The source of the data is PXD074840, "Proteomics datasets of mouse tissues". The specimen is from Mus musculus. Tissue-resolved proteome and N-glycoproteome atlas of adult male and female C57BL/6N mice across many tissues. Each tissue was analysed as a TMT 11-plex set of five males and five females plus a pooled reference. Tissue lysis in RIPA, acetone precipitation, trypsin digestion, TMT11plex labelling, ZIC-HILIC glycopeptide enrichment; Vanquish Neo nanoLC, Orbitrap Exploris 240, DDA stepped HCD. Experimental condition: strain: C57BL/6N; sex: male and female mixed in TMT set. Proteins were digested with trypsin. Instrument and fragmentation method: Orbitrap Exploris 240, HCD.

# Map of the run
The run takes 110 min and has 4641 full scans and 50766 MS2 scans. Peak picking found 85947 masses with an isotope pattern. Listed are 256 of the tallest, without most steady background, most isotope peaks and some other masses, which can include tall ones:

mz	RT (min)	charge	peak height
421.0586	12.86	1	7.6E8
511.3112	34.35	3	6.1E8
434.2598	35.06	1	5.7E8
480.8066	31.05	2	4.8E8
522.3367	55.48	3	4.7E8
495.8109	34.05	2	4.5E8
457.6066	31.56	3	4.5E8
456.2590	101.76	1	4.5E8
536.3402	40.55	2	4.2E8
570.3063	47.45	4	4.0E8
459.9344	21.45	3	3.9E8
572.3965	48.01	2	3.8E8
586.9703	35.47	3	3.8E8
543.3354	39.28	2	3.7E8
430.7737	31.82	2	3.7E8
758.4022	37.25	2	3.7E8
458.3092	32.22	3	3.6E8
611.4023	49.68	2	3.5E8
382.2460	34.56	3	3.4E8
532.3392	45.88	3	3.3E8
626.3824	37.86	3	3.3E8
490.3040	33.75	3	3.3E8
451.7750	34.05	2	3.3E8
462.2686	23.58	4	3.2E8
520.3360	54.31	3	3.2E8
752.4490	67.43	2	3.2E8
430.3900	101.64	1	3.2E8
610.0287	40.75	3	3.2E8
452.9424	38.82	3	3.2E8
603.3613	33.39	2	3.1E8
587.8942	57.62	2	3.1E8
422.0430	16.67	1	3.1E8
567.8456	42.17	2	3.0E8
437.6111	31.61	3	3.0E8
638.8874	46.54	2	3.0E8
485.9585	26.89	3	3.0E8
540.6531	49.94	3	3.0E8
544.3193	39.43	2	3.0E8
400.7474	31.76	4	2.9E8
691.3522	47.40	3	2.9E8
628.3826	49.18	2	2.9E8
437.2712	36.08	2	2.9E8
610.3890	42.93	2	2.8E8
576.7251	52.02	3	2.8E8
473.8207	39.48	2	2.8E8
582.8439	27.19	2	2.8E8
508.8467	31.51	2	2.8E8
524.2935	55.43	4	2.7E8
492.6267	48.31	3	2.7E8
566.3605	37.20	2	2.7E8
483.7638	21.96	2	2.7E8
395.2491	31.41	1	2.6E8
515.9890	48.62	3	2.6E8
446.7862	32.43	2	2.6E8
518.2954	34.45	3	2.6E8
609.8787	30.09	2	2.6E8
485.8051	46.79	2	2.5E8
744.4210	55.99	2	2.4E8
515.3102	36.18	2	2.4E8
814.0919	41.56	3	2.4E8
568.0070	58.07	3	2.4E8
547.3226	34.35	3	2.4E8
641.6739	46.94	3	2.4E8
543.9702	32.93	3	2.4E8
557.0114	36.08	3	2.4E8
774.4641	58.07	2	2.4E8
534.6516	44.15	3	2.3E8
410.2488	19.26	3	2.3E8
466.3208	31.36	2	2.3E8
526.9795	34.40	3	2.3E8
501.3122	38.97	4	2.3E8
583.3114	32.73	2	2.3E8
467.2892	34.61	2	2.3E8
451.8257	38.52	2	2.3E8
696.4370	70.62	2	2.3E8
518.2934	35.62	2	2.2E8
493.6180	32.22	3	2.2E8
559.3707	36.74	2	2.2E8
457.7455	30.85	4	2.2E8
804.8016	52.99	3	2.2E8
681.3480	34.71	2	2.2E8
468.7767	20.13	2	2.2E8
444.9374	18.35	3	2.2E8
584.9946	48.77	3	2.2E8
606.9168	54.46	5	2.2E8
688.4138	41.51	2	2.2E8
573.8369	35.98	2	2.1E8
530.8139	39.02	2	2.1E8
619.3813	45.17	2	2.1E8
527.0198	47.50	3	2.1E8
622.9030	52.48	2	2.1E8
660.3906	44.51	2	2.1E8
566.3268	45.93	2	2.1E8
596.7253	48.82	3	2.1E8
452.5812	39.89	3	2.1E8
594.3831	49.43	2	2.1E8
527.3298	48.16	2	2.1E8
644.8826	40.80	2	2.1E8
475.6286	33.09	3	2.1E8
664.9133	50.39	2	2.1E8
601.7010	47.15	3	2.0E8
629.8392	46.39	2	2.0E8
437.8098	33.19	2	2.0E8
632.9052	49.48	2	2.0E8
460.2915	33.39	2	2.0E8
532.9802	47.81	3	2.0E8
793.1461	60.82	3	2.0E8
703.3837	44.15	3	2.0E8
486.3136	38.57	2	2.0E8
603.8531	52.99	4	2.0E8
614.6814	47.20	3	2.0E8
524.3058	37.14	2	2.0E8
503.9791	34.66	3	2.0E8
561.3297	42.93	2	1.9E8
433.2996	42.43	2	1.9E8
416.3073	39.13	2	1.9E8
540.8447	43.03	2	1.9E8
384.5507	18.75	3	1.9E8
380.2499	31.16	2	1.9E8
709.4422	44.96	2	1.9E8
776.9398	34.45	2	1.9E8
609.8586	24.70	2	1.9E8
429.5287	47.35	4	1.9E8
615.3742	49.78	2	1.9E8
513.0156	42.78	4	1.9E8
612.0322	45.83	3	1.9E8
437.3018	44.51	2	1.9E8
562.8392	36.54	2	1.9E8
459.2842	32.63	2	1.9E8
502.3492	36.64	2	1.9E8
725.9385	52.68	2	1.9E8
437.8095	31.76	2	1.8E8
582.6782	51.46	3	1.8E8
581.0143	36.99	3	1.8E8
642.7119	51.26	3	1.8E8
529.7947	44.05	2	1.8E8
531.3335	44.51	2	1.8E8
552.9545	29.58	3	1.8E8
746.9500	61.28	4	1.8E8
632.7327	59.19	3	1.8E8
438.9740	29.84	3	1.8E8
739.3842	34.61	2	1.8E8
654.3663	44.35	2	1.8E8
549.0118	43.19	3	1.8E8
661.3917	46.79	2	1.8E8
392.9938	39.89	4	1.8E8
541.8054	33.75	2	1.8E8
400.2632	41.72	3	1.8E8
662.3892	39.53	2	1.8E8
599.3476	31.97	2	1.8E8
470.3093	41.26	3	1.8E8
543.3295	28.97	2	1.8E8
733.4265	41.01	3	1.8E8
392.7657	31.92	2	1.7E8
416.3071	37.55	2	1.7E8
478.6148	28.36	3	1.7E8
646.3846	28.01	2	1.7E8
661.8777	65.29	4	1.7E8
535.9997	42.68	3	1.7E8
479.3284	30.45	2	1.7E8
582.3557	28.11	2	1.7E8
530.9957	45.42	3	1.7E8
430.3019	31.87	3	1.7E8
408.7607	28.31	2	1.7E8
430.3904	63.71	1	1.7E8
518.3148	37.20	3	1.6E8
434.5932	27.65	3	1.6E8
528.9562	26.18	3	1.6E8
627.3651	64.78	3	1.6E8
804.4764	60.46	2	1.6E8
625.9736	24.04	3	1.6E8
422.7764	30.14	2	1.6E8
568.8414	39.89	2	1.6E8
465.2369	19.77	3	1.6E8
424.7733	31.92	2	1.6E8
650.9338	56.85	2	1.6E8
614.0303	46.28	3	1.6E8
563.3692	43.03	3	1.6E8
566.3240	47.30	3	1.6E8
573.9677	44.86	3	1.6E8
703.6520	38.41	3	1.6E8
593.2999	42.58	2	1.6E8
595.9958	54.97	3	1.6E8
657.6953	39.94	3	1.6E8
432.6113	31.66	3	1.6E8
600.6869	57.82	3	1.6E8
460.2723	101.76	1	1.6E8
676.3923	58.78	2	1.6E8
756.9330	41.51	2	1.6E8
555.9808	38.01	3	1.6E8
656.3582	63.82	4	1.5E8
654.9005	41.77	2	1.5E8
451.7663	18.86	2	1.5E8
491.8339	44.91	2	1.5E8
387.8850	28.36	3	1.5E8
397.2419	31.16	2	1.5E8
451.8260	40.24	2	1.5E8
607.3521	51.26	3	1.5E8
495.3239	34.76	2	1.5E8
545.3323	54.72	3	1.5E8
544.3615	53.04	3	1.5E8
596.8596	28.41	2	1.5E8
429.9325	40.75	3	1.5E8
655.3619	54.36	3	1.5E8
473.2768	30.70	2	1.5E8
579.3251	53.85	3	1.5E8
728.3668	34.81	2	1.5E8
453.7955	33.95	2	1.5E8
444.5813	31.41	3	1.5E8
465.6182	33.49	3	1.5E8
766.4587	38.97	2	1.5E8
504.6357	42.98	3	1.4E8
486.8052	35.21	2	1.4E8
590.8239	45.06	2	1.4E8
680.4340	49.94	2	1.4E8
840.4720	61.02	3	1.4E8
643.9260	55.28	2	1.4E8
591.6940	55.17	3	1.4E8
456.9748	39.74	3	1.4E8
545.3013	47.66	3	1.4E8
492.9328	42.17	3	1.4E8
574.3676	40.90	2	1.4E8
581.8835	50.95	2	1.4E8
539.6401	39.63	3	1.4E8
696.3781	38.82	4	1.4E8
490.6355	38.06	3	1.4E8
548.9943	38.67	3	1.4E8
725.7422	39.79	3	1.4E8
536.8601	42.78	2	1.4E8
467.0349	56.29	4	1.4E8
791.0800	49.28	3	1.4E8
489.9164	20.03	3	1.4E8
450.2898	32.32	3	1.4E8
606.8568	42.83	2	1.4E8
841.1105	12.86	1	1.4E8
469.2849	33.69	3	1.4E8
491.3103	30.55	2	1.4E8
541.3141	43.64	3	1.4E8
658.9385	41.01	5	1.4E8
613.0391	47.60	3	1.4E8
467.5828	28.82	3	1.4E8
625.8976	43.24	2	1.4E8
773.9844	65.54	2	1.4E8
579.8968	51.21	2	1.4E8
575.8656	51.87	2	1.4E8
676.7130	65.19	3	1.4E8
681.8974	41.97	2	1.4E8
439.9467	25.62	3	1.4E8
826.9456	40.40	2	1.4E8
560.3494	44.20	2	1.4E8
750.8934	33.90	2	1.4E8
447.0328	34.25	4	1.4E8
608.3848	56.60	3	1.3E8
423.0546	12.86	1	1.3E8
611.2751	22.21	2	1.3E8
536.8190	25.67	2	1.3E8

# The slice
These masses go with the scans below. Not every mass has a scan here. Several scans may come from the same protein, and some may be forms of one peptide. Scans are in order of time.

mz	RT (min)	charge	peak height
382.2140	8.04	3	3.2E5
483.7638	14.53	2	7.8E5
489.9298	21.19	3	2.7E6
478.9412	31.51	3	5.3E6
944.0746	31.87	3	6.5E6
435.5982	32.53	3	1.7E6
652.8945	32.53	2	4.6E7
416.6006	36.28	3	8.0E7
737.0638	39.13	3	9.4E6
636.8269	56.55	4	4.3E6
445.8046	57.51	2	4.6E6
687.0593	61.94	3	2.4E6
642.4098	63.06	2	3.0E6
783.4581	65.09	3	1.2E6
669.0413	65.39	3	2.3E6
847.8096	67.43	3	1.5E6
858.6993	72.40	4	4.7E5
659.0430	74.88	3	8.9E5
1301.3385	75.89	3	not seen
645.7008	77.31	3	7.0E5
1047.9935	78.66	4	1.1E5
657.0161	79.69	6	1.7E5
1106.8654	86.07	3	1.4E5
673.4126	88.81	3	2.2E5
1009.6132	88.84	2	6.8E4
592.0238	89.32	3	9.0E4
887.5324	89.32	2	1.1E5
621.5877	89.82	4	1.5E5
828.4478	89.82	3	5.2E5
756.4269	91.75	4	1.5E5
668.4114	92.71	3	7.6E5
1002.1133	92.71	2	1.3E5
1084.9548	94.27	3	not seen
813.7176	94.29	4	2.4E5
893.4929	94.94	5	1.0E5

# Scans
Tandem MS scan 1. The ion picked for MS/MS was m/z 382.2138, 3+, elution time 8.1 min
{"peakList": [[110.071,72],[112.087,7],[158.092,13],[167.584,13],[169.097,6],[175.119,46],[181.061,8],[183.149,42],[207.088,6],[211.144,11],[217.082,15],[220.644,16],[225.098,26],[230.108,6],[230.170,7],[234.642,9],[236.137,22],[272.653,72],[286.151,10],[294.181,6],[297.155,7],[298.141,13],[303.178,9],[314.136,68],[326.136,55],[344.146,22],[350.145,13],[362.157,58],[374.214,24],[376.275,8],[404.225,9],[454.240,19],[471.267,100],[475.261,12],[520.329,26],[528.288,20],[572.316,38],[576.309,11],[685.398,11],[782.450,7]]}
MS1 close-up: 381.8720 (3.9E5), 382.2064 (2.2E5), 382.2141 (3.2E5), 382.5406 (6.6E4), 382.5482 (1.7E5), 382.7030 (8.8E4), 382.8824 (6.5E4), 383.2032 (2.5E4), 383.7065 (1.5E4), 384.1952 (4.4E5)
Rank 1: (tmt)-THTTAASAR [firm, 99%]
Peak annotations: 110.07 H immonium; 112.09 R-17 immonium; 158.09 y1-17; 175.12 y1; 230.17 cleaved tag; 234.64 b2^2; 404.23 y4; 475.26 y5; 576.31 y6

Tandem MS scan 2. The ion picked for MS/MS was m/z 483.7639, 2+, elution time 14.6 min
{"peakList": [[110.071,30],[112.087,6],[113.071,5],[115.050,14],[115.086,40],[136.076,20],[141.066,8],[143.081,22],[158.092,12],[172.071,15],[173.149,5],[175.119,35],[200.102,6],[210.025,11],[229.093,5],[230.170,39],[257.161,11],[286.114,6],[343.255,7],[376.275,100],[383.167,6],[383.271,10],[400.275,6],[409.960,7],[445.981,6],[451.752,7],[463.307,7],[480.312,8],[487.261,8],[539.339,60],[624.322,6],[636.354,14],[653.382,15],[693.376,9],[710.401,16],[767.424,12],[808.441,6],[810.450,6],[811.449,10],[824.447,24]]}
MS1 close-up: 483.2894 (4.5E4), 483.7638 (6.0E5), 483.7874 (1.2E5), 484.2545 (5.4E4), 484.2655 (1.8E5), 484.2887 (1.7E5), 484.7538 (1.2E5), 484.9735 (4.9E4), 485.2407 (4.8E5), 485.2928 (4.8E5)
Rank 1: AAGGGNYK(tmt) [firm, 99%]
Peak annotations: 115.05 internal GG; 115.09 a2; 136.08 Y immonium; 143.08 b2; 172.07 internal GN; 200.10 b3; 229.09 internal GGN; 230.17 cleaved tag; 286.11 internal GGGN; 376.28 y1; 539.34 y2; 636.35 y3-17; 653.38 y3; 693.38 y4-17; 710.40 y4; 767.42 y5; 824.45 y6

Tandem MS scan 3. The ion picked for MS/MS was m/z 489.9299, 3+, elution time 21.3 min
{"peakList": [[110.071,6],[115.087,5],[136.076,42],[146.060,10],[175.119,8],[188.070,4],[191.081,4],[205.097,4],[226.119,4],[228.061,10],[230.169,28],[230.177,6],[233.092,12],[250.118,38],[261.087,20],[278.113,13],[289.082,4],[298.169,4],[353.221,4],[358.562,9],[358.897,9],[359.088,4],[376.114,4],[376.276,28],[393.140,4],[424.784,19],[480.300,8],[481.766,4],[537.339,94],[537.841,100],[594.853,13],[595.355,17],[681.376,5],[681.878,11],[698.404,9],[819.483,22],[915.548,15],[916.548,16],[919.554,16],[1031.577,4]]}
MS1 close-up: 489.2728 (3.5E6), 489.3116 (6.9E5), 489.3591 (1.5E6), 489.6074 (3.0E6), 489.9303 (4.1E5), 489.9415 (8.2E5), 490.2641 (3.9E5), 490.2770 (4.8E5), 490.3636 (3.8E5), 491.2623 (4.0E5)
Rank 1: (tmt)-TAQEVDTYRR [tentative, 60%]
Peak annotations: 136.08 Y immonium; 175.12 y1; 230.17 cleaved tag; 298.17 y4^2

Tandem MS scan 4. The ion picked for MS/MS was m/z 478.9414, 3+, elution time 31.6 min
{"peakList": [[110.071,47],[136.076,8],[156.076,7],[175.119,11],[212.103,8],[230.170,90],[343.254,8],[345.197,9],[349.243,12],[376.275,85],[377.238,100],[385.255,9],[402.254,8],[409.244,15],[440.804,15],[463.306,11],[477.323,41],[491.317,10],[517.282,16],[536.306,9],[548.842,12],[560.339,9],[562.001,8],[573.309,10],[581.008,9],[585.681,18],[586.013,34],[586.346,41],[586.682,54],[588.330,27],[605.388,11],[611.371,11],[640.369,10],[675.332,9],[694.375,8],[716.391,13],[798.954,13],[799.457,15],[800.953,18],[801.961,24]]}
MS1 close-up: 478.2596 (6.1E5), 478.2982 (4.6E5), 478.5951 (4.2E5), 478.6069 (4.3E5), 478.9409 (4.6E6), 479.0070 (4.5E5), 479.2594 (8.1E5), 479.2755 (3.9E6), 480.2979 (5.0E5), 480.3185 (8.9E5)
Rank 1: (tmt)-FPNQNQTK(tmt) [firm, 99%]
Peak annotations: 230.17 cleaved tag; 349.24 a1; 376.28 y1; 377.24 b1; 477.32 y2; 560.34 a3; 588.33 b3; 605.39 y3; 716.39 b4

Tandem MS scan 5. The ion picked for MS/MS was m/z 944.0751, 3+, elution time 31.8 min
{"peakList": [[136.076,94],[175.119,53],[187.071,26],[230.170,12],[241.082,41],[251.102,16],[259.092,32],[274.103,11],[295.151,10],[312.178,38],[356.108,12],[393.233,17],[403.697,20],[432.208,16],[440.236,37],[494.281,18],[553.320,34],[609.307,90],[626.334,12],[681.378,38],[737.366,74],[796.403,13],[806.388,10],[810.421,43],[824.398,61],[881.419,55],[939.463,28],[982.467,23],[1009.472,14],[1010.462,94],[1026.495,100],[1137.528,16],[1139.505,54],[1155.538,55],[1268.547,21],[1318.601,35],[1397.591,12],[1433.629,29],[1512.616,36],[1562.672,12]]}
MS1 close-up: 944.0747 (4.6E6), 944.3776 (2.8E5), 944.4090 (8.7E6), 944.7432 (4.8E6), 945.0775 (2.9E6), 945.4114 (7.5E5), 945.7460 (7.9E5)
Rank 1: (tmt)-YTDQSGEEEEDYESEEQLQHR [firm, 99%]
Peak annotations: 136.08 Y immonium; 175.12 y1; 187.07 internal GE; 230.17 cleaved tag; 241.08 internal EE-18; 259.09 internal EE; 274.10 internal SGE; 295.15 y2-17; 312.18 y2; 393.23 b1; 440.24 y3; 494.28 b2; 553.32 y4; 609.31 b3; 681.38 y5; 737.37 b4; 796.40 a5; 806.39 b5-18; 810.42 y6; 824.40 b5; 881.42 b6; 939.46 y7; 982.47 a7; 1009.47 y8-17; 1010.46 b7; 1026.50 y8; 1137.53 y9-18; 1139.51 b8; 1155.54 y9; 1268.55 b9; 1318.60 y10; 1397.59 b10; 1433.63 y11; 1512.62 b11; 1562.67 y12

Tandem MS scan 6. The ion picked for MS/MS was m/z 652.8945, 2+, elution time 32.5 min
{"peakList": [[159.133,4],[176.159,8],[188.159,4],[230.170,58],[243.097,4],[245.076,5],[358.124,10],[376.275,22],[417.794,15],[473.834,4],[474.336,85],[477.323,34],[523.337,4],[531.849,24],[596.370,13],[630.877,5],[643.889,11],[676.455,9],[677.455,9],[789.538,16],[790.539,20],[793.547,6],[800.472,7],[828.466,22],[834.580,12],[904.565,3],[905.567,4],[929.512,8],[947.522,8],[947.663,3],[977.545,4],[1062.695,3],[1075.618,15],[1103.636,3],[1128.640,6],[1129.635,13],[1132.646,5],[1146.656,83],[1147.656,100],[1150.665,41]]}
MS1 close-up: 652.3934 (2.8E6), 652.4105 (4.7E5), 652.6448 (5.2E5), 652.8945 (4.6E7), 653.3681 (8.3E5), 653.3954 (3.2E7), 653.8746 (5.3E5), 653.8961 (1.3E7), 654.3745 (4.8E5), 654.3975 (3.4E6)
Rank 1: (ac)-AEDIK(tmt)TK(tmt) [firm, 99%]
Peak annotations: 230.17 cleaved tag; 243.10 b2; 358.12 b3; 376.28 y1; 474.34 y4^2; 477.32 y2; 523.34 y5-17^2; 531.85 y5^2; 596.37 y6^2; 643.89 parent-18^2; 800.47 a5; 828.47 b5; 834.58 y3; 929.51 b6; 947.66 y4; 1062.70 y5

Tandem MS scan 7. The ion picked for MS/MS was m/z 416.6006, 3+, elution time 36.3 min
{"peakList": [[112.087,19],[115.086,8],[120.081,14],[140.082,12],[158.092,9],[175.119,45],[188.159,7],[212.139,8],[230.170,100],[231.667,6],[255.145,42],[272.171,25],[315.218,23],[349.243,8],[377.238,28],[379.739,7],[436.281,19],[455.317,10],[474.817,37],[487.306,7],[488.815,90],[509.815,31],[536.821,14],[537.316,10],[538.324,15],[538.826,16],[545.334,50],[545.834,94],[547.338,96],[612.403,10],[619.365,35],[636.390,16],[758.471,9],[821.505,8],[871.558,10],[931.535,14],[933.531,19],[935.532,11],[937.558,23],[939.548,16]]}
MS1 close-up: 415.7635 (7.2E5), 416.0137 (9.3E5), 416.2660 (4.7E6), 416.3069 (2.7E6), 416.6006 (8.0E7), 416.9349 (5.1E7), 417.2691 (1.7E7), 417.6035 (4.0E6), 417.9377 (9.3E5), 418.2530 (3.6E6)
Rank 1: (tmt)-FLLARRSR [speculative, 35%]
Peak annotations: 112.09 R-17 immonium; 120.08 F immonium; 158.09 y1-17; 175.12 y1; 230.17 cleaved tag; 349.24 a1; 377.24 b1; 379.74 y6^2; 436.28 y7^2; 758.47 y6; 871.56 y7

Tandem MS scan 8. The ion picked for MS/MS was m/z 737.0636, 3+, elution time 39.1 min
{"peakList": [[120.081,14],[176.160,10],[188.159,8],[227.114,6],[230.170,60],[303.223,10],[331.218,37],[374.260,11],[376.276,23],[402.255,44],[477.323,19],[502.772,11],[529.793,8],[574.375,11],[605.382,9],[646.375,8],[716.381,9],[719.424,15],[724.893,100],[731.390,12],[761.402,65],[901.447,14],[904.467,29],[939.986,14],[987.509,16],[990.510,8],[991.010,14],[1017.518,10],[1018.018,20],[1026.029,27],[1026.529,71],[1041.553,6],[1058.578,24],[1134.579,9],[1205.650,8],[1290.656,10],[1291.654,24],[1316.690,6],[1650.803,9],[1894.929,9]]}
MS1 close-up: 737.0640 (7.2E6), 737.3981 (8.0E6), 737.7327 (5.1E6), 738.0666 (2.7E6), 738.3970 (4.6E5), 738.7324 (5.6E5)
Against scan 4, this peptide measures about 774.37 Da heavier. Shared peaks include that scan's y1, y2 and y3.
Rank 1: (tmt)-TAPFDSRFPNQNQTK(tmt) [firm, 99%]
Peak annotations: 120.08 F immonium; 230.17 cleaved tag; 303.22 a1; 331.22 b1; 374.26 a2; 376.28 y1; 402.26 b2; 477.32 y2; 502.77 b7^2; 529.79 y7^2; 605.38 y3; 646.38 b4; 716.38 y10-17^2; 719.42 y4; 724.89 y10^2; 731.39 parent-17^3; 761.40 b5; 904.47 y13^2; 939.99 y14^2; 987.51 b7-17; 1041.55 y7-17; 1058.58 y7; 1134.58 b8-17; 1205.65 y8

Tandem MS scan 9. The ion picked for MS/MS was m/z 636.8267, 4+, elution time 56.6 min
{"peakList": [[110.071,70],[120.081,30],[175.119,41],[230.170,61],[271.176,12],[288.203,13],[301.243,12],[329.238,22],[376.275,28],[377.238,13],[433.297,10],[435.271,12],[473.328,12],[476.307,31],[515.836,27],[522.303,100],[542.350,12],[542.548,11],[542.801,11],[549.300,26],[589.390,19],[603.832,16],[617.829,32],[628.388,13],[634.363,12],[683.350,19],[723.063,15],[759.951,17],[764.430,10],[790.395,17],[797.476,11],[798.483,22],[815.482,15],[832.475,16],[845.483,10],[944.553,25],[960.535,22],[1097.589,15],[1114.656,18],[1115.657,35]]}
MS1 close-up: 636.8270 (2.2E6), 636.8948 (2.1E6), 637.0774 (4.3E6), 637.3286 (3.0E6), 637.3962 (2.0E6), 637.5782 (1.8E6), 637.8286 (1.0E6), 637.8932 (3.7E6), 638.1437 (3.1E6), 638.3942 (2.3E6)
Rank 1: (tmt)-FVLQDGAHHMVDSNEISFIR [firm, 99%]
Peak annotations: 110.07 H immonium; 120.08 F immonium; 175.12 y1; 230.17 cleaved tag; 271.18 y2-17; 288.20 y2; 377.24 b1; 435.27 y3; 476.31 b2; 522.30 y4; 549.30 b8^2; 589.39 b3; 617.83 b9^2; 683.35 b10^2; 764.43 y6; 790.40 b12^2; 832.48 b5; 960.54 b7; 1097.59 b8

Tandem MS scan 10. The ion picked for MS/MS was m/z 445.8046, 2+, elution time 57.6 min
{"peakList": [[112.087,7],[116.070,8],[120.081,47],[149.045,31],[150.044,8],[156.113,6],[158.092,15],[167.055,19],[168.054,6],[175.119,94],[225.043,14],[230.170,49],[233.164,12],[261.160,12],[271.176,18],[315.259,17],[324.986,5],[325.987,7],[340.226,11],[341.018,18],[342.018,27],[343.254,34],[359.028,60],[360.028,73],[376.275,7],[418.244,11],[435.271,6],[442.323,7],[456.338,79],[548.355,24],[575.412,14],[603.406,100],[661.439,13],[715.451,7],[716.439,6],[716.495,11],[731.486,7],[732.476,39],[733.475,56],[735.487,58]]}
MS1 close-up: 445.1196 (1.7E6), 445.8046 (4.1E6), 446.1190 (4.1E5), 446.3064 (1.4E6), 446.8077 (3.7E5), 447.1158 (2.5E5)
Rank 1: unidentified

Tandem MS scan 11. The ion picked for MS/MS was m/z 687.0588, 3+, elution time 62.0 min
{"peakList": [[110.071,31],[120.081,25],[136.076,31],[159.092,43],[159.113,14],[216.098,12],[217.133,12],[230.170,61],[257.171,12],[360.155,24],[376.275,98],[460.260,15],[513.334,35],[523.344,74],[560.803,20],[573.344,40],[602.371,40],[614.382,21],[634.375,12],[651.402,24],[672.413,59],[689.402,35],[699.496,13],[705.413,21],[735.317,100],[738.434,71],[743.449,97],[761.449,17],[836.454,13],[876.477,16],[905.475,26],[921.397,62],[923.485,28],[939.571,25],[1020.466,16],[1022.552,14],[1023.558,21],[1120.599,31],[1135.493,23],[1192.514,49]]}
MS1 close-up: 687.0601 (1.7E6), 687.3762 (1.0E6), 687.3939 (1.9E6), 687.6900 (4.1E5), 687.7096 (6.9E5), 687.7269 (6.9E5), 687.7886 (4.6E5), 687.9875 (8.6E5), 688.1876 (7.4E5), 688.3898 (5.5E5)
Rank 1: (tmt)-ETIVAPVPFDFTHK(tmt) [firm, 99%]
Peak annotations: 110.07 H immonium; 120.08 F immonium; 230.17 cleaved tag; 257.17 y2^2; 360.16 internal PFD; 376.28 y1; 460.26 b2; 513.33 y2; 560.80 y7^2; 573.34 b3; 614.38 y3; 672.41 b4; 743.45 b5; 761.45 y4; 876.48 y5; 939.57 b7; 1120.60 y7

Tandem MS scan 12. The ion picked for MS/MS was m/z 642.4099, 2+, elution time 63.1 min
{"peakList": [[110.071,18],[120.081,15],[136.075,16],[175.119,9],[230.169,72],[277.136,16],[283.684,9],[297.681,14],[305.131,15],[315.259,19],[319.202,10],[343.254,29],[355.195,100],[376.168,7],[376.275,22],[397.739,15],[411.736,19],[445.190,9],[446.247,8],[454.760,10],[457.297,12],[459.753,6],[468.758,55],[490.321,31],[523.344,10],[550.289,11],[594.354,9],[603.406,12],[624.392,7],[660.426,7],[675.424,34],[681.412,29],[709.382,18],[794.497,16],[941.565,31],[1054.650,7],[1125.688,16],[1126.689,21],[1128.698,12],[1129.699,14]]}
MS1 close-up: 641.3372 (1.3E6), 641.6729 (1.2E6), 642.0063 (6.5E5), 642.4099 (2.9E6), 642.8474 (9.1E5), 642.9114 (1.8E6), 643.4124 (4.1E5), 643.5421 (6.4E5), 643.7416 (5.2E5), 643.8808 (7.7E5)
Rank 1: (tmt)-IFIGTFK(tmt) [firm, 99%]
Peak annotations: 120.08 F immonium; 230.17 cleaved tag; 315.26 a1; 343.25 b1; 376.28 y1; 490.32 b2; 523.34 y2; 603.41 b3; 624.39 y3; 660.43 b4; 681.41 y4; 794.50 y5; 941.57 y6

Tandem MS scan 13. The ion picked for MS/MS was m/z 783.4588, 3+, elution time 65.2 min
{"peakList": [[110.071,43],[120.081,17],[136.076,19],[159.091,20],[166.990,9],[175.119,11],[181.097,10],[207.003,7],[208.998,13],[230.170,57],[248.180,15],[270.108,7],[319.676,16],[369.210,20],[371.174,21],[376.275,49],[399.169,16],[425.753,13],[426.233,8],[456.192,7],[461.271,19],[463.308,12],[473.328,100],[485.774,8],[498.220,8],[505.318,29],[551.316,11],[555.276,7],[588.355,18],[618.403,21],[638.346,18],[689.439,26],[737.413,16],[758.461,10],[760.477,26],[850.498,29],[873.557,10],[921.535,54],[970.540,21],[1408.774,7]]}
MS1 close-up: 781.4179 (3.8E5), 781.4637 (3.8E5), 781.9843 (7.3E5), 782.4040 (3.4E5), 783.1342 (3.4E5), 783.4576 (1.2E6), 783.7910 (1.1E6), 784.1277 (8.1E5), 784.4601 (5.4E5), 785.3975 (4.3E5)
Rank 1: (tmt)-GHVDVLAPTVQELAALEK(tmt) [firm, 99%]
Peak annotations: 110.07 H immonium; 230.17 cleaved tag; 319.68 b4^2; 369.21 b5^2; 376.28 y1; 425.75 b6^2; 426.23 internal PTVQ; 461.27 b7^2; 505.32 y2; 551.32 b9-18^2; 555.28 internal PTVQE; 618.40 y3; 638.35 b4; 689.44 y4; 737.41 b5; 760.48 y5; 850.50 b6; 873.56 y6; 921.54 b7

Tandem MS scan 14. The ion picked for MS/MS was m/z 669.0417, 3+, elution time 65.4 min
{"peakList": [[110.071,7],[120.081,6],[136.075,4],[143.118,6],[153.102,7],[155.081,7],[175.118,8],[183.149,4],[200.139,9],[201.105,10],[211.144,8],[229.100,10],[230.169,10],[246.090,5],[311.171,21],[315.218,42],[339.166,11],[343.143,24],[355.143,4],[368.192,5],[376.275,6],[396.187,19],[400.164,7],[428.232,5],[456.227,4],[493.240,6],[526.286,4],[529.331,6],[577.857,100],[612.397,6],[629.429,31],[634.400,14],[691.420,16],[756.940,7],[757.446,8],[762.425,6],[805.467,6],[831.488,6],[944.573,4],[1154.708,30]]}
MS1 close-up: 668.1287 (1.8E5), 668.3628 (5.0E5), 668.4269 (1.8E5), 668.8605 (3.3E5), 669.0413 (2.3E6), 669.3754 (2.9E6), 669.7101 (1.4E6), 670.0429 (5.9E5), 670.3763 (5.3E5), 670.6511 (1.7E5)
Rank 1: unidentified

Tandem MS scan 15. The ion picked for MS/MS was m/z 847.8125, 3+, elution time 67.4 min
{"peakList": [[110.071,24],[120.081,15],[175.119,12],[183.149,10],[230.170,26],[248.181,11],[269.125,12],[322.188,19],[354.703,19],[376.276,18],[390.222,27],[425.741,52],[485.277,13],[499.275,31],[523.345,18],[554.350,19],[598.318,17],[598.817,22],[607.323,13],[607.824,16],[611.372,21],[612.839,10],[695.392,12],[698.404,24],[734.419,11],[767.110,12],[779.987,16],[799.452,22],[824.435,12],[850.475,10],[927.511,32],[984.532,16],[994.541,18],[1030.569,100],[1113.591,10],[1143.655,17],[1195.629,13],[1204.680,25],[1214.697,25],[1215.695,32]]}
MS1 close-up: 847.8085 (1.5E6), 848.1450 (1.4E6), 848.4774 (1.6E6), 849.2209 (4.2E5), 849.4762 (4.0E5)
Rank 1: (tmt)-LNHNAAFVQIPIGLEGDFK(tmt) [firm, 99%]
Peak annotations: 110.07 H immonium; 120.08 F immonium; 230.17 cleaved tag; 354.70 b4^2; 376.28 y1; 390.22 b5^2; 425.74 b6^2; 499.28 b7^2; 523.35 y2; 612.84 b9^2; 695.39 y4; 824.44 y5; 850.48 b6; 994.54 y7; 1204.68 y9

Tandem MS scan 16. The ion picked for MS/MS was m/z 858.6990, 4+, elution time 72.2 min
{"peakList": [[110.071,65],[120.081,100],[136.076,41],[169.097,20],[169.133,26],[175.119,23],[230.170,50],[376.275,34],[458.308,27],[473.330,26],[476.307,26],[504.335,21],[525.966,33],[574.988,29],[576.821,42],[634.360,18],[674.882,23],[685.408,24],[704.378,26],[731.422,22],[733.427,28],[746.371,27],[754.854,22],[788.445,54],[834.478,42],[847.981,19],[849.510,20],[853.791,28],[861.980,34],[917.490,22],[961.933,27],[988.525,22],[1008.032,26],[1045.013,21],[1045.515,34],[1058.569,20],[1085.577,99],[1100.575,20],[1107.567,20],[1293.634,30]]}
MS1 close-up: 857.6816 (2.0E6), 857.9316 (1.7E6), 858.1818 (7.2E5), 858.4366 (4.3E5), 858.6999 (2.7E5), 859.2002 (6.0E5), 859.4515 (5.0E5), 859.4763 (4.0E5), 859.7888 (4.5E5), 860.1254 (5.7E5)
Rank 1: (tmt)-GHNC(cam)PK(tmt)PVLNFYEANFPANVMDVIAR [firm, 99%]
Peak annotations: 110.07 H immonium; 120.08 F immonium; 136.08 Y immonium; 169.10 internal PA; 175.12 y1; 230.17 cleaved tag; 458.31 y4; 525.97 b10^3; 574.99 b11^3; 576.82 b6^2; 674.88 b8^2; 704.38 y6; 731.42 b9^2; 788.45 b10^2; 861.98 b11^2; 917.49 y8; 988.53 y9; 1008.03 b13^2; 1085.58 y10; 1100.58 b15^2

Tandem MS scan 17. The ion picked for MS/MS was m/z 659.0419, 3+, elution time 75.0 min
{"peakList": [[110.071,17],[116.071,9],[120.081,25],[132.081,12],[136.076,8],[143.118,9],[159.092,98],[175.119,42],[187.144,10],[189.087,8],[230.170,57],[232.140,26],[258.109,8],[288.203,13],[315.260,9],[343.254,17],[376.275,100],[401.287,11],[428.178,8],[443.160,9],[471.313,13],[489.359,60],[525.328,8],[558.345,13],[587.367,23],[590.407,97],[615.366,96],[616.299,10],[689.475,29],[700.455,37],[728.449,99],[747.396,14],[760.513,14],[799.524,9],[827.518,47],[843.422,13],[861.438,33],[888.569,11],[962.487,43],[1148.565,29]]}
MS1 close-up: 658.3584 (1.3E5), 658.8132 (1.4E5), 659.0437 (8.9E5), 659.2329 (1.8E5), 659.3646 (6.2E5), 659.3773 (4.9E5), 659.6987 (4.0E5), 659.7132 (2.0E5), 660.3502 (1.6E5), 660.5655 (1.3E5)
Rank 1: STGEALVQGLMGAAVTLK(tmt) [good, 90%]
Peak annotations: 189.09 b2; 230.17 cleaved tag; 258.11 internal GEA; 376.28 y1; 428.18 b5-18; 489.36 y2; 590.41 y3; 689.48 y4; 760.51 y5; 843.42 b9; 888.57 y7

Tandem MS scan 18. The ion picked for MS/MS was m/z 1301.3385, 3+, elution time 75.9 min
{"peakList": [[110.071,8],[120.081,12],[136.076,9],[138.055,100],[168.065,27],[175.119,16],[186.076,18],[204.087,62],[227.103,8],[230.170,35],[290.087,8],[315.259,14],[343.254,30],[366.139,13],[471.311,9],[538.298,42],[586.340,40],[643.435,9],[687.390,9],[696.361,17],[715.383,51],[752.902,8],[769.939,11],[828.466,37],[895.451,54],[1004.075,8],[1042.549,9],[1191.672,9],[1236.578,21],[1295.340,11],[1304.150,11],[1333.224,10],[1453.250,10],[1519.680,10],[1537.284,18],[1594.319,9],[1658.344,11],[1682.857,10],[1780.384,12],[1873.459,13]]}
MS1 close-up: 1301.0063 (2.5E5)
Rank 1: unidentified

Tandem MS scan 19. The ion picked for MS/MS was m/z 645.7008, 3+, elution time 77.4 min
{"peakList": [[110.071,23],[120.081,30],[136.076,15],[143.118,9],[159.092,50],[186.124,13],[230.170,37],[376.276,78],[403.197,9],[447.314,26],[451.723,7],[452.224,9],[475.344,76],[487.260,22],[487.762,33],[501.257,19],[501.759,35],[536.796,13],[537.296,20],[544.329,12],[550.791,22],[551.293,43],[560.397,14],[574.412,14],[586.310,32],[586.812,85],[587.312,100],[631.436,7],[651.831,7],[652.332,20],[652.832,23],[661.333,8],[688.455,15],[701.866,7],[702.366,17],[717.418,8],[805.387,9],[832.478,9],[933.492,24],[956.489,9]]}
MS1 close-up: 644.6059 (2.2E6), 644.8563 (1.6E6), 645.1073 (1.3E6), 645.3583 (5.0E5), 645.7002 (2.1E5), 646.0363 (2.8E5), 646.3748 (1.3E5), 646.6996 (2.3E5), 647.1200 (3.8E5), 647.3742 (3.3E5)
Rank 1: (tmt)-GMVSLSEIEEALAK(tmt) [good, 90%]
Peak annotations: 230.17 cleaved tag; 376.28 y1; 447.31 y2; 560.40 y3; 631.44 y4; 717.42 b5; 933.49 b7
Another precursor seems to contribute: (tmt)-YMHSGPVVAMVWEGLNVVK(tmt) (4+, m/z 644.36): 475.34 y2; 574.41 y3; 661.33 b3; 688.46 y4; 805.39 b5

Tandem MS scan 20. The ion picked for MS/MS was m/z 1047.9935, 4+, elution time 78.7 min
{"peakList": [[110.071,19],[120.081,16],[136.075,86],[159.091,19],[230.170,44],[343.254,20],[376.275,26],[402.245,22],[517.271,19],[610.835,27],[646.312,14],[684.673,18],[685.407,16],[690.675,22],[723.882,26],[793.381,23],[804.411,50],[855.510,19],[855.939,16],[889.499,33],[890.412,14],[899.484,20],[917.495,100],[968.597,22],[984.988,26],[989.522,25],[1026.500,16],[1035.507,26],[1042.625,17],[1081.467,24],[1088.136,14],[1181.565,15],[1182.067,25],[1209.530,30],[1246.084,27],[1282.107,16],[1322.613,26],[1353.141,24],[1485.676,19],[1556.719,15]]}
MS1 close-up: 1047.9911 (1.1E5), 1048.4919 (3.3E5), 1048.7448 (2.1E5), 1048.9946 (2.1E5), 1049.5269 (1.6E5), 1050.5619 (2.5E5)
Rank 1: (tmt)-RSPLTIC(cam)YPEYTGSNTYEEAAAYIQC(cam)QFEDLNR [firm, 99%]
Peak annotations: 120.08 F immonium; 136.08 Y immonium; 230.17 cleaved tag; 402.25 y3; 517.27 y4; 610.84 b8^2; 646.31 y5; 723.88 b10^2; 793.38 y6; 855.94 b12^2; 984.99 b15^2; 1026.50 b16-18^2; 1035.51 b16^2; 1081.47 y8; 1181.57 b18^2; 1182.07 b18^2 13C; 1209.53 y9; 1246.08 b19^2; 1322.61 y10; 1485.68 y11; 1556.72 y12

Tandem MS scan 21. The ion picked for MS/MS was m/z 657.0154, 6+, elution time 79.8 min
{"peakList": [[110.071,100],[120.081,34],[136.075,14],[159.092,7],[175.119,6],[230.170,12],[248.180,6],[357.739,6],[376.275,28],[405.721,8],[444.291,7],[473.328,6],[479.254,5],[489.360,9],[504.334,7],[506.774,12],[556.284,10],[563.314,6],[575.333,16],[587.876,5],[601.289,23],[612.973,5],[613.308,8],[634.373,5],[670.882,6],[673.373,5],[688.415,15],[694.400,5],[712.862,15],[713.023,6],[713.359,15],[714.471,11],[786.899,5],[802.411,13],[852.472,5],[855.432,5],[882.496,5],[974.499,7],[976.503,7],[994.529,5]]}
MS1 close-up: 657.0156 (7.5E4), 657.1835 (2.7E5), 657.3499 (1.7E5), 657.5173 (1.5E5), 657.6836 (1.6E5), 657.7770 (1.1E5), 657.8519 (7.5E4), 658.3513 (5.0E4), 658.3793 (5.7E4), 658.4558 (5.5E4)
Rank 1: (tmt)-NETLDATHLAEFHQIEGVIADHGLTLGHLMGVLR [good, 90%]
Peak annotations: 110.07 H immonium; 120.08 F immonium; 175.12 y1; 230.17 cleaved tag; 444.29 y4; 556.28 b8^2; 575.33 y5; 612.97 b14^3; 613.31 b14^3 13C; 688.42 y6; 712.86 b11^2; 713.36 b11^2 13C; 802.41 b5; 855.43 b6-18; 882.50 y8; 974.50 b7; 994.53 y19^2

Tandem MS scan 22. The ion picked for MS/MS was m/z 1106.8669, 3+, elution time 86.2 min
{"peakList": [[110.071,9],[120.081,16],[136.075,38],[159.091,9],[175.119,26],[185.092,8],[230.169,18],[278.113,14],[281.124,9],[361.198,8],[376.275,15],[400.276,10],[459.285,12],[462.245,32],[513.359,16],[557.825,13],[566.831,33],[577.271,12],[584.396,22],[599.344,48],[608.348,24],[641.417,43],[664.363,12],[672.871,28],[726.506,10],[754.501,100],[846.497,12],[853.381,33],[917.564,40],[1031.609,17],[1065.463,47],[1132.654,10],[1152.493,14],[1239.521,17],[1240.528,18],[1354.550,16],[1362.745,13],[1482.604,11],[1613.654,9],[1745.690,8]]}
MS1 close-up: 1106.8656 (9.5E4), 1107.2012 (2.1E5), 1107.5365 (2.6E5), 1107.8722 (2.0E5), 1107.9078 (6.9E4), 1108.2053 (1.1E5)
Rank 1: (tmt)-AVLAGIYNTTELVMMQDSSPDFEDTWR [firm, 99%]
Peak annotations: 120.08 F immonium; 136.08 Y immonium; 159.09 W immonium; 175.12 y1; 185.09 internal SP; 230.17 cleaved tag; 278.11 internal YN; 361.20 y2; 400.28 b2; 462.25 y3; 513.36 b3; 577.27 y4; 584.40 b4; 641.42 b5; 726.51 a6; 754.50 b6; 853.38 y6; 917.56 b7; 1031.61 b8; 1065.46 y8; 1132.65 b9; 1152.49 y9; 1239.52 y10; 1240.53 y10 13C; 1354.55 y11; 1362.75 b11; 1482.60 y12; 1613.65 y13

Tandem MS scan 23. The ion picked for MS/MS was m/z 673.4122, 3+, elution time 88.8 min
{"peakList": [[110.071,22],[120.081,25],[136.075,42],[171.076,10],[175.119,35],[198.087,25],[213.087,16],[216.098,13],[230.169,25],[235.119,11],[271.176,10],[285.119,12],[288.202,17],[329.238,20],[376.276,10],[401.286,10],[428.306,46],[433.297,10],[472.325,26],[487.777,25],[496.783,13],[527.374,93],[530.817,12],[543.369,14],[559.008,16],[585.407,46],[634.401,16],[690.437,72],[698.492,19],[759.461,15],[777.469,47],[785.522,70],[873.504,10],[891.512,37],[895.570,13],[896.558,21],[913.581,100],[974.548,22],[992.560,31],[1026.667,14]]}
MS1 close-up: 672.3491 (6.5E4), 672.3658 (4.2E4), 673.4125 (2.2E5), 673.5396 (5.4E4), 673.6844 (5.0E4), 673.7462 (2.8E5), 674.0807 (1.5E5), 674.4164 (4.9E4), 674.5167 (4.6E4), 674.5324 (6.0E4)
Rank 1: (tmt)-VVVYSNTIQSIIAIIR [firm, 99%]
Peak annotations: 136.08 Y immonium; 175.12 y1; 198.09 internal NT-18; 216.10 internal NT; 230.17 cleaved tag; 271.18 y2-17; 288.20 y2; 329.24 b1; 401.29 y3; 428.31 b2; 472.33 y4; 527.37 b3; 585.41 y5; 690.44 b4; 698.49 y6; 759.46 b5-18; 777.47 b5; 785.52 y7; 873.50 b6-18; 891.51 b6; 895.57 y8-18; 896.56 y8-17; 913.58 y8; 974.55 b7-18; 992.56 b7; 1026.67 y9

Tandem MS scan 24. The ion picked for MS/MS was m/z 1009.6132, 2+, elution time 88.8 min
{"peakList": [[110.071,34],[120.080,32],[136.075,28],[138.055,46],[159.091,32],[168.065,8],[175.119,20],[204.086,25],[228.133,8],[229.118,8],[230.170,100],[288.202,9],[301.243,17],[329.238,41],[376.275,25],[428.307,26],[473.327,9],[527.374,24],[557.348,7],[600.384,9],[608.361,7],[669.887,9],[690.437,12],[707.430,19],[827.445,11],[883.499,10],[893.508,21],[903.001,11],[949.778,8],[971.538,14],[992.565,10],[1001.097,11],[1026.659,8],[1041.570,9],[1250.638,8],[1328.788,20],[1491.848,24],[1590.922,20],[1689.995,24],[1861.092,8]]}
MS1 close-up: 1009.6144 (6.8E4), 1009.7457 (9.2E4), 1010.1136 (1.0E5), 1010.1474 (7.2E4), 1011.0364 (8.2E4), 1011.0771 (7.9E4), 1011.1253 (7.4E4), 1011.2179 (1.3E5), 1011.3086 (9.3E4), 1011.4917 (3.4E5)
Same neutral mass as scan 23, at another charge and at about the same time. Shared peaks include that scan's b1, b2, b3, b4, b7, y1, y2 and y9.
Rank 1: (tmt)-VVVYSNTIQSIIAIIR [good, 90%]
Peak annotations: 136.08 Y immonium; 175.12 y1; 230.17 cleaved tag; 288.20 y2; 301.24 a1; 329.24 b1; 428.31 b2; 527.37 b3; 690.44 b4; 992.57 b7; 1001.10 parent-17^2; 1026.66 y9; 1328.79 y12; 1491.85 y13; 1590.92 y14; 1690.00 y15

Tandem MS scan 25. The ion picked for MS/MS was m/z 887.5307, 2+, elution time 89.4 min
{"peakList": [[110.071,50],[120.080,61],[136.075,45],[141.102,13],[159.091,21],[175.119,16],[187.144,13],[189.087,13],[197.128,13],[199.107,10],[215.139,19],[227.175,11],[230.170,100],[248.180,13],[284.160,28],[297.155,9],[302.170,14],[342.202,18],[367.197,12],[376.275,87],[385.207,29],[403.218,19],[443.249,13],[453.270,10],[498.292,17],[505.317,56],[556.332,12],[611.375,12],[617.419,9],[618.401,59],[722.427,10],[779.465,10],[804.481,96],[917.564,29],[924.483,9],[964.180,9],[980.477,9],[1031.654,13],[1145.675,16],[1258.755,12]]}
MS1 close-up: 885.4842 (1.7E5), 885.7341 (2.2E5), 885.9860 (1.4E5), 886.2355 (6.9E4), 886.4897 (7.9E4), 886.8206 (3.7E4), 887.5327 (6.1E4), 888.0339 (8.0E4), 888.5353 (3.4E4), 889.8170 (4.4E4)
Rank 1: TSLTLLDLIWLEK(tmt) [firm, 99%]
Peak annotations: 159.09 W immonium; 187.14 internal LT-28; 189.09 b2; 197.13 internal LT-18; 215.14 internal LT; 227.18 internal LL; 230.17 cleaved tag; 284.16 b3-18; 302.17 b3; 342.20 internal LLD; 376.28 y1; 385.21 b4-18; 403.22 b4; 443.25 internal TLLD; 498.29 b5-18; 505.32 y2; 611.38 b6-18; 618.40 y3; 804.48 y4; 917.56 y5; 1145.68 y7; 1258.76 y8

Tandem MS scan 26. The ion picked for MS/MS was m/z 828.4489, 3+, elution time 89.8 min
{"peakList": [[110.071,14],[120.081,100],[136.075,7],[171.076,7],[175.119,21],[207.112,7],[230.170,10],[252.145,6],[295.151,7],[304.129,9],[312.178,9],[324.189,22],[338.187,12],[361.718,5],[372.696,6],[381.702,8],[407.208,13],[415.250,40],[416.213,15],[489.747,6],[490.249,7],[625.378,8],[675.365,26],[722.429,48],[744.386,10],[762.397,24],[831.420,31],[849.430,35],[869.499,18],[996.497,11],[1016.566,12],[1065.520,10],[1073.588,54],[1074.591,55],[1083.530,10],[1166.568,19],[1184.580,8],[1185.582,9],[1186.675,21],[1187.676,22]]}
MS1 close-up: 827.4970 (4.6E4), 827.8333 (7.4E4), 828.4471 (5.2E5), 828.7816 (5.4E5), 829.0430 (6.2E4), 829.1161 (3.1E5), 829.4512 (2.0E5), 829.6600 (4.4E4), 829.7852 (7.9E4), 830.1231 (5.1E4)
Rank 1: (tmt)-ANPYSSFSTLLGFFPSIIHR [firm, 99%]
Peak annotations: 110.07 H immonium; 120.08 F immonium; 136.08 Y immonium; 175.12 y1; 230.17 cleaved tag; 295.15 y2-17; 312.18 y2; 361.72 y6^2; 415.25 b2; 625.38 y5; 675.37 b4; 722.43 y6; 744.39 b5-18; 762.40 b5; 831.42 b6-18; 849.43 b6; 869.50 y7; 996.50 b7; 1016.57 y8; 1065.52 b8-18; 1073.59 y9; 1074.59 y9 13C; 1083.53 b8; 1166.57 b9-18; 1184.58 b9; 1185.58 b9 13C; 1186.68 y10; 1187.68 y10 13C

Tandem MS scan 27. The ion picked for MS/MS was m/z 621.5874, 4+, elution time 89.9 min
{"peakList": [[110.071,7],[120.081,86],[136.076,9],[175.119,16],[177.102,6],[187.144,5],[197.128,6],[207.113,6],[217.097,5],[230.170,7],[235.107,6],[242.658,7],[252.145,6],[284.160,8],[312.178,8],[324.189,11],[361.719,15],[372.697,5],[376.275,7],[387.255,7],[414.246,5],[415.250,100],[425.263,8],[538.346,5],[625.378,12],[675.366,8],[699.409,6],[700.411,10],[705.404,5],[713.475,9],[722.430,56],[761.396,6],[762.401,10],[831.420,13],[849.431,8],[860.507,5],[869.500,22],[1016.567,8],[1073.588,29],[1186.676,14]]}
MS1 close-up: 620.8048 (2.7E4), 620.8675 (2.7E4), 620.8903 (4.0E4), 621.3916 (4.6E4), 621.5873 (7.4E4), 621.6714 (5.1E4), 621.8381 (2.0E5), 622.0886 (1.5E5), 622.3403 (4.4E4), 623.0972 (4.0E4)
Same neutral mass as scan 26, at another charge and at about the same time. The peaks in common include that scan's y2, y5, y6, y6^2, y7, y8, y9 and y10.
Rank 1: (tmt)-ANPYSSFSTLLGFFPSIIHR [firm, 99%]
Peak annotations: 110.07 H immonium; 120.08 F immonium; 136.08 Y immonium; 175.12 y1; 207.11 internal SF-28; 217.10 internal SF-18; 230.17 cleaved tag; 235.11 internal SF; 312.18 y2; 361.72 y6^2; 387.26 a2; 415.25 b2; 425.26 y3; 538.35 y4; 625.38 y5; 675.37 b4; 705.40 y6-17; 722.43 y6; 762.40 b5; 831.42 b6-18; 849.43 b6; 869.50 y7; 1016.57 y8; 1073.59 y9; 1186.68 y10

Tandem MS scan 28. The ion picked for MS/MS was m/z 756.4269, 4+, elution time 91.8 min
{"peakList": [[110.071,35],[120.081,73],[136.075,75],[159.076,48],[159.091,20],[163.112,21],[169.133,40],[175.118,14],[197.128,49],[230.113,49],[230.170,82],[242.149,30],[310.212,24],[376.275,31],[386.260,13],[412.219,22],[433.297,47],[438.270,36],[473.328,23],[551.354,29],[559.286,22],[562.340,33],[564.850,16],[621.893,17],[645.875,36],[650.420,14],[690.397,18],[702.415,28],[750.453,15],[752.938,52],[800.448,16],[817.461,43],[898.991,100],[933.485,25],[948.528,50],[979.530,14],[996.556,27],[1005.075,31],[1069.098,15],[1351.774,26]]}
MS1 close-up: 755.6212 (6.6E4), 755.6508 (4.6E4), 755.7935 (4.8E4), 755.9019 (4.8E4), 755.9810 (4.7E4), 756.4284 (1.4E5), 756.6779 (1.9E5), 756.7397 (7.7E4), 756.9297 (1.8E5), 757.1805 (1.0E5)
Rank 1: TGAFSIPVIQIVYETLK(tmt)DQQEGK(tmt) [firm, 99%]
Peak annotations: 120.08 F immonium; 136.08 Y immonium; 159.08 b2; 169.13 internal PV-28; 197.13 internal PV; 230.11 b3; 230.17 cleaved tag; 242.15 internal IQ; 310.21 internal IPV; 376.28 y1; 433.30 y2; 438.27 internal PVIQ; 551.35 internal PVIQI; 559.29 b6-18; 562.34 y3; 645.88 y7^2; 650.42 internal PVIQIV; 690.40 y4; 702.42 y8^2; 752.94 y9^2; 800.45 y5-18; 817.46 y10^2; 898.99 y11^2; 933.49 y6; 948.53 y12^2; 996.56 b10-18; 1005.08 y13^2; 1069.10 y14^2

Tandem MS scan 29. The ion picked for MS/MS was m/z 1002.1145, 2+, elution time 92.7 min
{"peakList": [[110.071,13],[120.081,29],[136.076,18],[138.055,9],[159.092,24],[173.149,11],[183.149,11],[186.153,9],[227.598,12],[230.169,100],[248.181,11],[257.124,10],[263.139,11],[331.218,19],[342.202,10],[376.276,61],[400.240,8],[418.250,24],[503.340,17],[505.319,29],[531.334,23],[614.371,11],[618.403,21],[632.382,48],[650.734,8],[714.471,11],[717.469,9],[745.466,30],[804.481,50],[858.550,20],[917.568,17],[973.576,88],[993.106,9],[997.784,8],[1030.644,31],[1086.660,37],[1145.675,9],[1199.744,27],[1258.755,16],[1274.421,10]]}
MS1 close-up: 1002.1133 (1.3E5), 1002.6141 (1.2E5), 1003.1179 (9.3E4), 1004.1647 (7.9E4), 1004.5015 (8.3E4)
Against scan 25, the neutral mass is about 229.17 Da heavier. Recurring here: that scan's y1, y2, y3, y4, y5, y7 and y8. Shifted by that mass: that scan's b2 to 418.25, b3 to 531.33, b4 to 632.38.
Rank 1: (tmt)-TSLTLLDLIWLEK(tmt) [firm, 99%]
Peak annotations: 159.09 W immonium; 230.17 cleaved tag; 331.22 b1; 342.20 internal LLD; 376.28 y1; 400.24 b2-18; 418.25 b2; 503.34 a3; 505.32 y2; 531.33 b3; 614.37 b4-18; 618.40 y3; 632.38 b4; 717.47 a5; 745.47 b5; 804.48 y4; 858.55 b6; 917.57 y5; 973.58 b7; 993.11 parent-18^2; 1030.64 y6; 1086.66 b8; 1145.68 y7; 1199.74 b9; 1258.76 y8

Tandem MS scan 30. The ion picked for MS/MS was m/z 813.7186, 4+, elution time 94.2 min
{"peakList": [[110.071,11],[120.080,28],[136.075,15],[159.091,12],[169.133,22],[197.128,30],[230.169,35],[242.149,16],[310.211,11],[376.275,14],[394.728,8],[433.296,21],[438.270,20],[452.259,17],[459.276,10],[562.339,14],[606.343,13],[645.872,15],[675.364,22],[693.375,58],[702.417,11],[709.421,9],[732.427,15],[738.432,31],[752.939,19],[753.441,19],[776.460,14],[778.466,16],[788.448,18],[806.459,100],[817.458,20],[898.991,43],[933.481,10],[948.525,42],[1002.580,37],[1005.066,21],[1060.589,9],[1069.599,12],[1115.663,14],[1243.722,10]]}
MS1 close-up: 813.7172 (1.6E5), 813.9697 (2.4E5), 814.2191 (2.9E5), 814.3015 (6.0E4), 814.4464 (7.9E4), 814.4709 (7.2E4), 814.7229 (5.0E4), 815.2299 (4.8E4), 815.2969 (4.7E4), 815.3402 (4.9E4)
Against scan 28, the neutral mass is about 229.17 Da heavier. Recurring here: scan 28's y6, y7^2, y8^2, y9^2, y10^2, y11^2, y12^2 and y13^2. Shifted by that mass: scan 28's b3 to 459.28.
Rank 1: (tmt)-TGAFSIPVIQIVYETLK(tmt)DQQEGK(tmt) [firm, 99%]
Peak annotations: 120.08 F immonium; 136.08 Y immonium; 169.13 internal PV-28; 197.13 internal PV; 230.17 cleaved tag; 242.15 internal IQ; 310.21 internal IPV; 376.28 y1; 433.30 y2; 438.27 internal PVIQ; 459.28 b3; 562.34 y3; 606.34 b4; 645.87 y7^2; 675.36 b5-18; 693.38 b5; 702.42 y8^2; 752.94 y9^2; 753.44 y9^2 13C; 778.47 a6; 788.45 b6-18; 806.46 b6; 817.46 y10^2; 898.99 y11^2; 933.48 y6; 948.53 y12^2; 1002.58 b8; 1005.07 y13^2; 1060.59 y14-17^2; 1115.66 b9; 1243.72 b10

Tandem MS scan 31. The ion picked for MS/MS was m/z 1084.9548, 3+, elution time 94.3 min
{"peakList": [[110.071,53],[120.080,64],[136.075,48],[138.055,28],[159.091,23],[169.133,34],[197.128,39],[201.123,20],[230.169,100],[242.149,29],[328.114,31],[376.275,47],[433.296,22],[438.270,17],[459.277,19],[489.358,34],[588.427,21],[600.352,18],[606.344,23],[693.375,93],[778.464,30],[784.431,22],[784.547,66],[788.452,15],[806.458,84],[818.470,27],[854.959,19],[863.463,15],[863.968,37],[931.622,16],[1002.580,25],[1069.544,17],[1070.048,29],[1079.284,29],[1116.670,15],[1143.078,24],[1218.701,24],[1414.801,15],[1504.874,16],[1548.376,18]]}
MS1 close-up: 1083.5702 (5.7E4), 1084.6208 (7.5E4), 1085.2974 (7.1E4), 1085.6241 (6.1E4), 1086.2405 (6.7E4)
Rank 1: (tmt)-TGAFSIPVIQIVYETLK(tmt)DQQEGK(tmt) as its M+1 isotope [good, 90%]
Peak annotations: 120.08 F immonium; 136.08 Y immonium; 230.17 cleaved tag; 376.28 y1; 433.30 y2; 438.27 internal PVIQ; 459.28 b3; 606.34 b4; 693.38 b5; 778.46 a6; 788.45 b6-18; 806.46 b6; 1002.58 b8; 1504.87 y9

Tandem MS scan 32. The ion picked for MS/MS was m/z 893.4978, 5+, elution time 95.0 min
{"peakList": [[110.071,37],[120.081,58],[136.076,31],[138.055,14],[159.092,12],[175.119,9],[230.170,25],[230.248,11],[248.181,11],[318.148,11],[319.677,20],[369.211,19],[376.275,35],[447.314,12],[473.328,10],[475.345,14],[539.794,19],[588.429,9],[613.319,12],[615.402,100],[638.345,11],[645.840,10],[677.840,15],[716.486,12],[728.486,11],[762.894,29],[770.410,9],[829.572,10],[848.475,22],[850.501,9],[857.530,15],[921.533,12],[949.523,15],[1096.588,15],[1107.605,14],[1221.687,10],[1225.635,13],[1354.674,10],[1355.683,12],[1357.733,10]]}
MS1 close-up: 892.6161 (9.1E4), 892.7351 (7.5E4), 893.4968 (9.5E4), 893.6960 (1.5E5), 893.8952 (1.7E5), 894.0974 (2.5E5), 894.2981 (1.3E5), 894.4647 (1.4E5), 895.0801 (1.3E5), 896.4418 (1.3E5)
Against scan 13, the neutral mass is about 2115.10 Da heavier. Shared peaks include scan 13's b4, b4^2, b5^2, b6 and b7.
Rank 1: (tmt)-GHVDVLAPTVQELAALEK(tmt)EAQTSFLHLGYLPNQLFR [tentative, 60%]
Peak annotations: 110.07 H immonium; 120.08 F immonium; 136.08 Y immonium; 175.12 y1; 230.17 cleaved tag; 319.68 b4^2; 369.21 b5^2; 638.35 b4; 850.50 b6; 921.53 b7; 949.52 b23^3; 1107.61 y9; 1221.69 b19-17^2; 1357.73 y11

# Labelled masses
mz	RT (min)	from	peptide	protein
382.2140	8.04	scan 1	(tmt)-THTTAASAR	Farsa
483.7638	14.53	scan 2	AAGGGNYK(tmt)	Ddx1
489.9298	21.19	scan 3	(tmt)-TAQEVDTYRR (uncertain)	Ddx5, if the peptide is right
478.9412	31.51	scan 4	(tmt)-FPNQNQTK(tmt)	Cox6b1
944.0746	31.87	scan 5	(tmt)-YTDQSGEEEEDYESEEQLQHR	Coq9
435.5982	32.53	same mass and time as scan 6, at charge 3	(ac)-AEDIK(tmt)TK(tmt)	Cox6b1
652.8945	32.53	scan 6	(ac)-AEDIK(tmt)TK(tmt)	Cox6b1
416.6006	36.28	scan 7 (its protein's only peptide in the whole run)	(tmt)-FLLARRSR (only a guess)	Abca7, if the peptide is right (rests on one peptide)
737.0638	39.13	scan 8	(tmt)-TAPFDSRFPNQNQTK(tmt)	Cox6b1
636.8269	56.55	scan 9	(tmt)-FVLQDGAHHMVDSNEISFIR	Gfm1
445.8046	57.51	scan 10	no label	-
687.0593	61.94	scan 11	(tmt)-ETIVAPVPFDFTHK(tmt)	Gfm1
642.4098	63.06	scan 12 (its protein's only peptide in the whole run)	(tmt)-IFIGTFK(tmt)	Snrpb (or a close relative) (rests on one peptide)
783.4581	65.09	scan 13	(tmt)-GHVDVLAPTVQELAALEK(tmt)	Ddx1
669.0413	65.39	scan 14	no label	-
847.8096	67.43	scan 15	(tmt)-LNHNAAFVQIPIGLEGDFK(tmt)	Gfm1
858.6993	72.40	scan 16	(tmt)-GHNC(cam)PK(tmt)PVLNFYEANFPANVMDVIAR	Ddx5
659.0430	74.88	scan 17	STGEALVQGLMGAAVTLK(tmt)	Coq9
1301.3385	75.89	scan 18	no label	-
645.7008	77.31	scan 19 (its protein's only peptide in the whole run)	(tmt)-GMVSLSEIEEALAK(tmt)	Map4 (rests on one peptide)
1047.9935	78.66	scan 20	(tmt)-RSPLTIC(cam)YPEYTGSNTYEEAAAYIQC(cam)QFEDLNR	Gnai3
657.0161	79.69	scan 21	(tmt)-NETLDATHLAEFHQIEGVIADHGLTLGHLMGVLR	Farsa
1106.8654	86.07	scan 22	(tmt)-AVLAGIYNTTELVMMQDSSPDFEDTWR	Coq9
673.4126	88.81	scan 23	(tmt)-VVVYSNTIQSIIAIIR	Gnai3
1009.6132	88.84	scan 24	(tmt)-VVVYSNTIQSIIAIIR	Gnai3
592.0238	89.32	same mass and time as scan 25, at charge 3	TSLTLLDLIWLEK(tmt)	Mtnd5
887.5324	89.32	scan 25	TSLTLLDLIWLEK(tmt)	Mtnd5
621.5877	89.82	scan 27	(tmt)-ANPYSSFSTLLGFFPSIIHR	Mtnd5
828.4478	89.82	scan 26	(tmt)-ANPYSSFSTLLGFFPSIIHR	Mtnd5
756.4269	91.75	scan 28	TGAFSIPVIQIVYETLK(tmt)DQQEGK(tmt)	Ddx1
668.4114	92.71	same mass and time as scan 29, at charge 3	(tmt)-TSLTLLDLIWLEK(tmt)	Mtnd5
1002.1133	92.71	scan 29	(tmt)-TSLTLLDLIWLEK(tmt)	Mtnd5
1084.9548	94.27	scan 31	(tmt)-TGAFSIPVIQIVYETLK(tmt)DQQEGK(tmt) as its M+1 isotope	Ddx1
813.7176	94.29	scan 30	(tmt)-TGAFSIPVIQIVYETLK(tmt)DQQEGK(tmt)	Ddx1
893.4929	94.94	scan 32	(tmt)-GHVDVLAPTVQELAALEK(tmt)EAQTSFLHLGYLPNQLFR (uncertain)	Ddx1, if the peptide is right

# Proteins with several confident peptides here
- Scans 1 and 21: 2 peptides of Phenylalanine--tRNA ligase alpha subunit (Farsa, Q8C0C7). These scans cover residues 326-334 and 359-392 of its 508 residues.
- Scans 2, 13, 28, 30 and 31: 3 peptides of ATP-dependent RNA helicase DDX1 (Ddx1, Q91VR5). These scans cover residues 53-75 and 695-720 of its 740 residues. Scan 32 may belong here too.
- Scans 4, 6 and 8: 3 peptides of Cytochrome c oxidase subunit 6B1 (Cox6b1, P56391). These scans cover residues 2-8 and 14-28 of its 86 residues.
- Scans 5, 17 and 22: 3 peptides of Ubiquinone biosynthesis protein COQ9, mitochondrial (Coq9, Q8K1Z0). These scans cover residues 77-97, 240-266 and 287-304 of its 313 residues.
- Scans 9, 11 and 15: 3 peptides of Elongation factor G, mitochondrial (Gfm1, Q8K0D5). These scans cover residues 195-213, 527-540 and 609-628 of its 751 residues.
- Scans 20, 23 and 24: 2 peptides of Guanine nucleotide-binding protein G(i) subunit alpha-3 (Gnai3, Q9DC51). These scans cover residues 71-86 and 280-312 of its 354 residues.
- Scans 25, 26, 27 and 29: 2 peptides of NADH-ubiquinone oxidoreductase chain 5 (Mtnd5, P03921). These scans cover residues 516-535 and 548-560 of its 607 residues.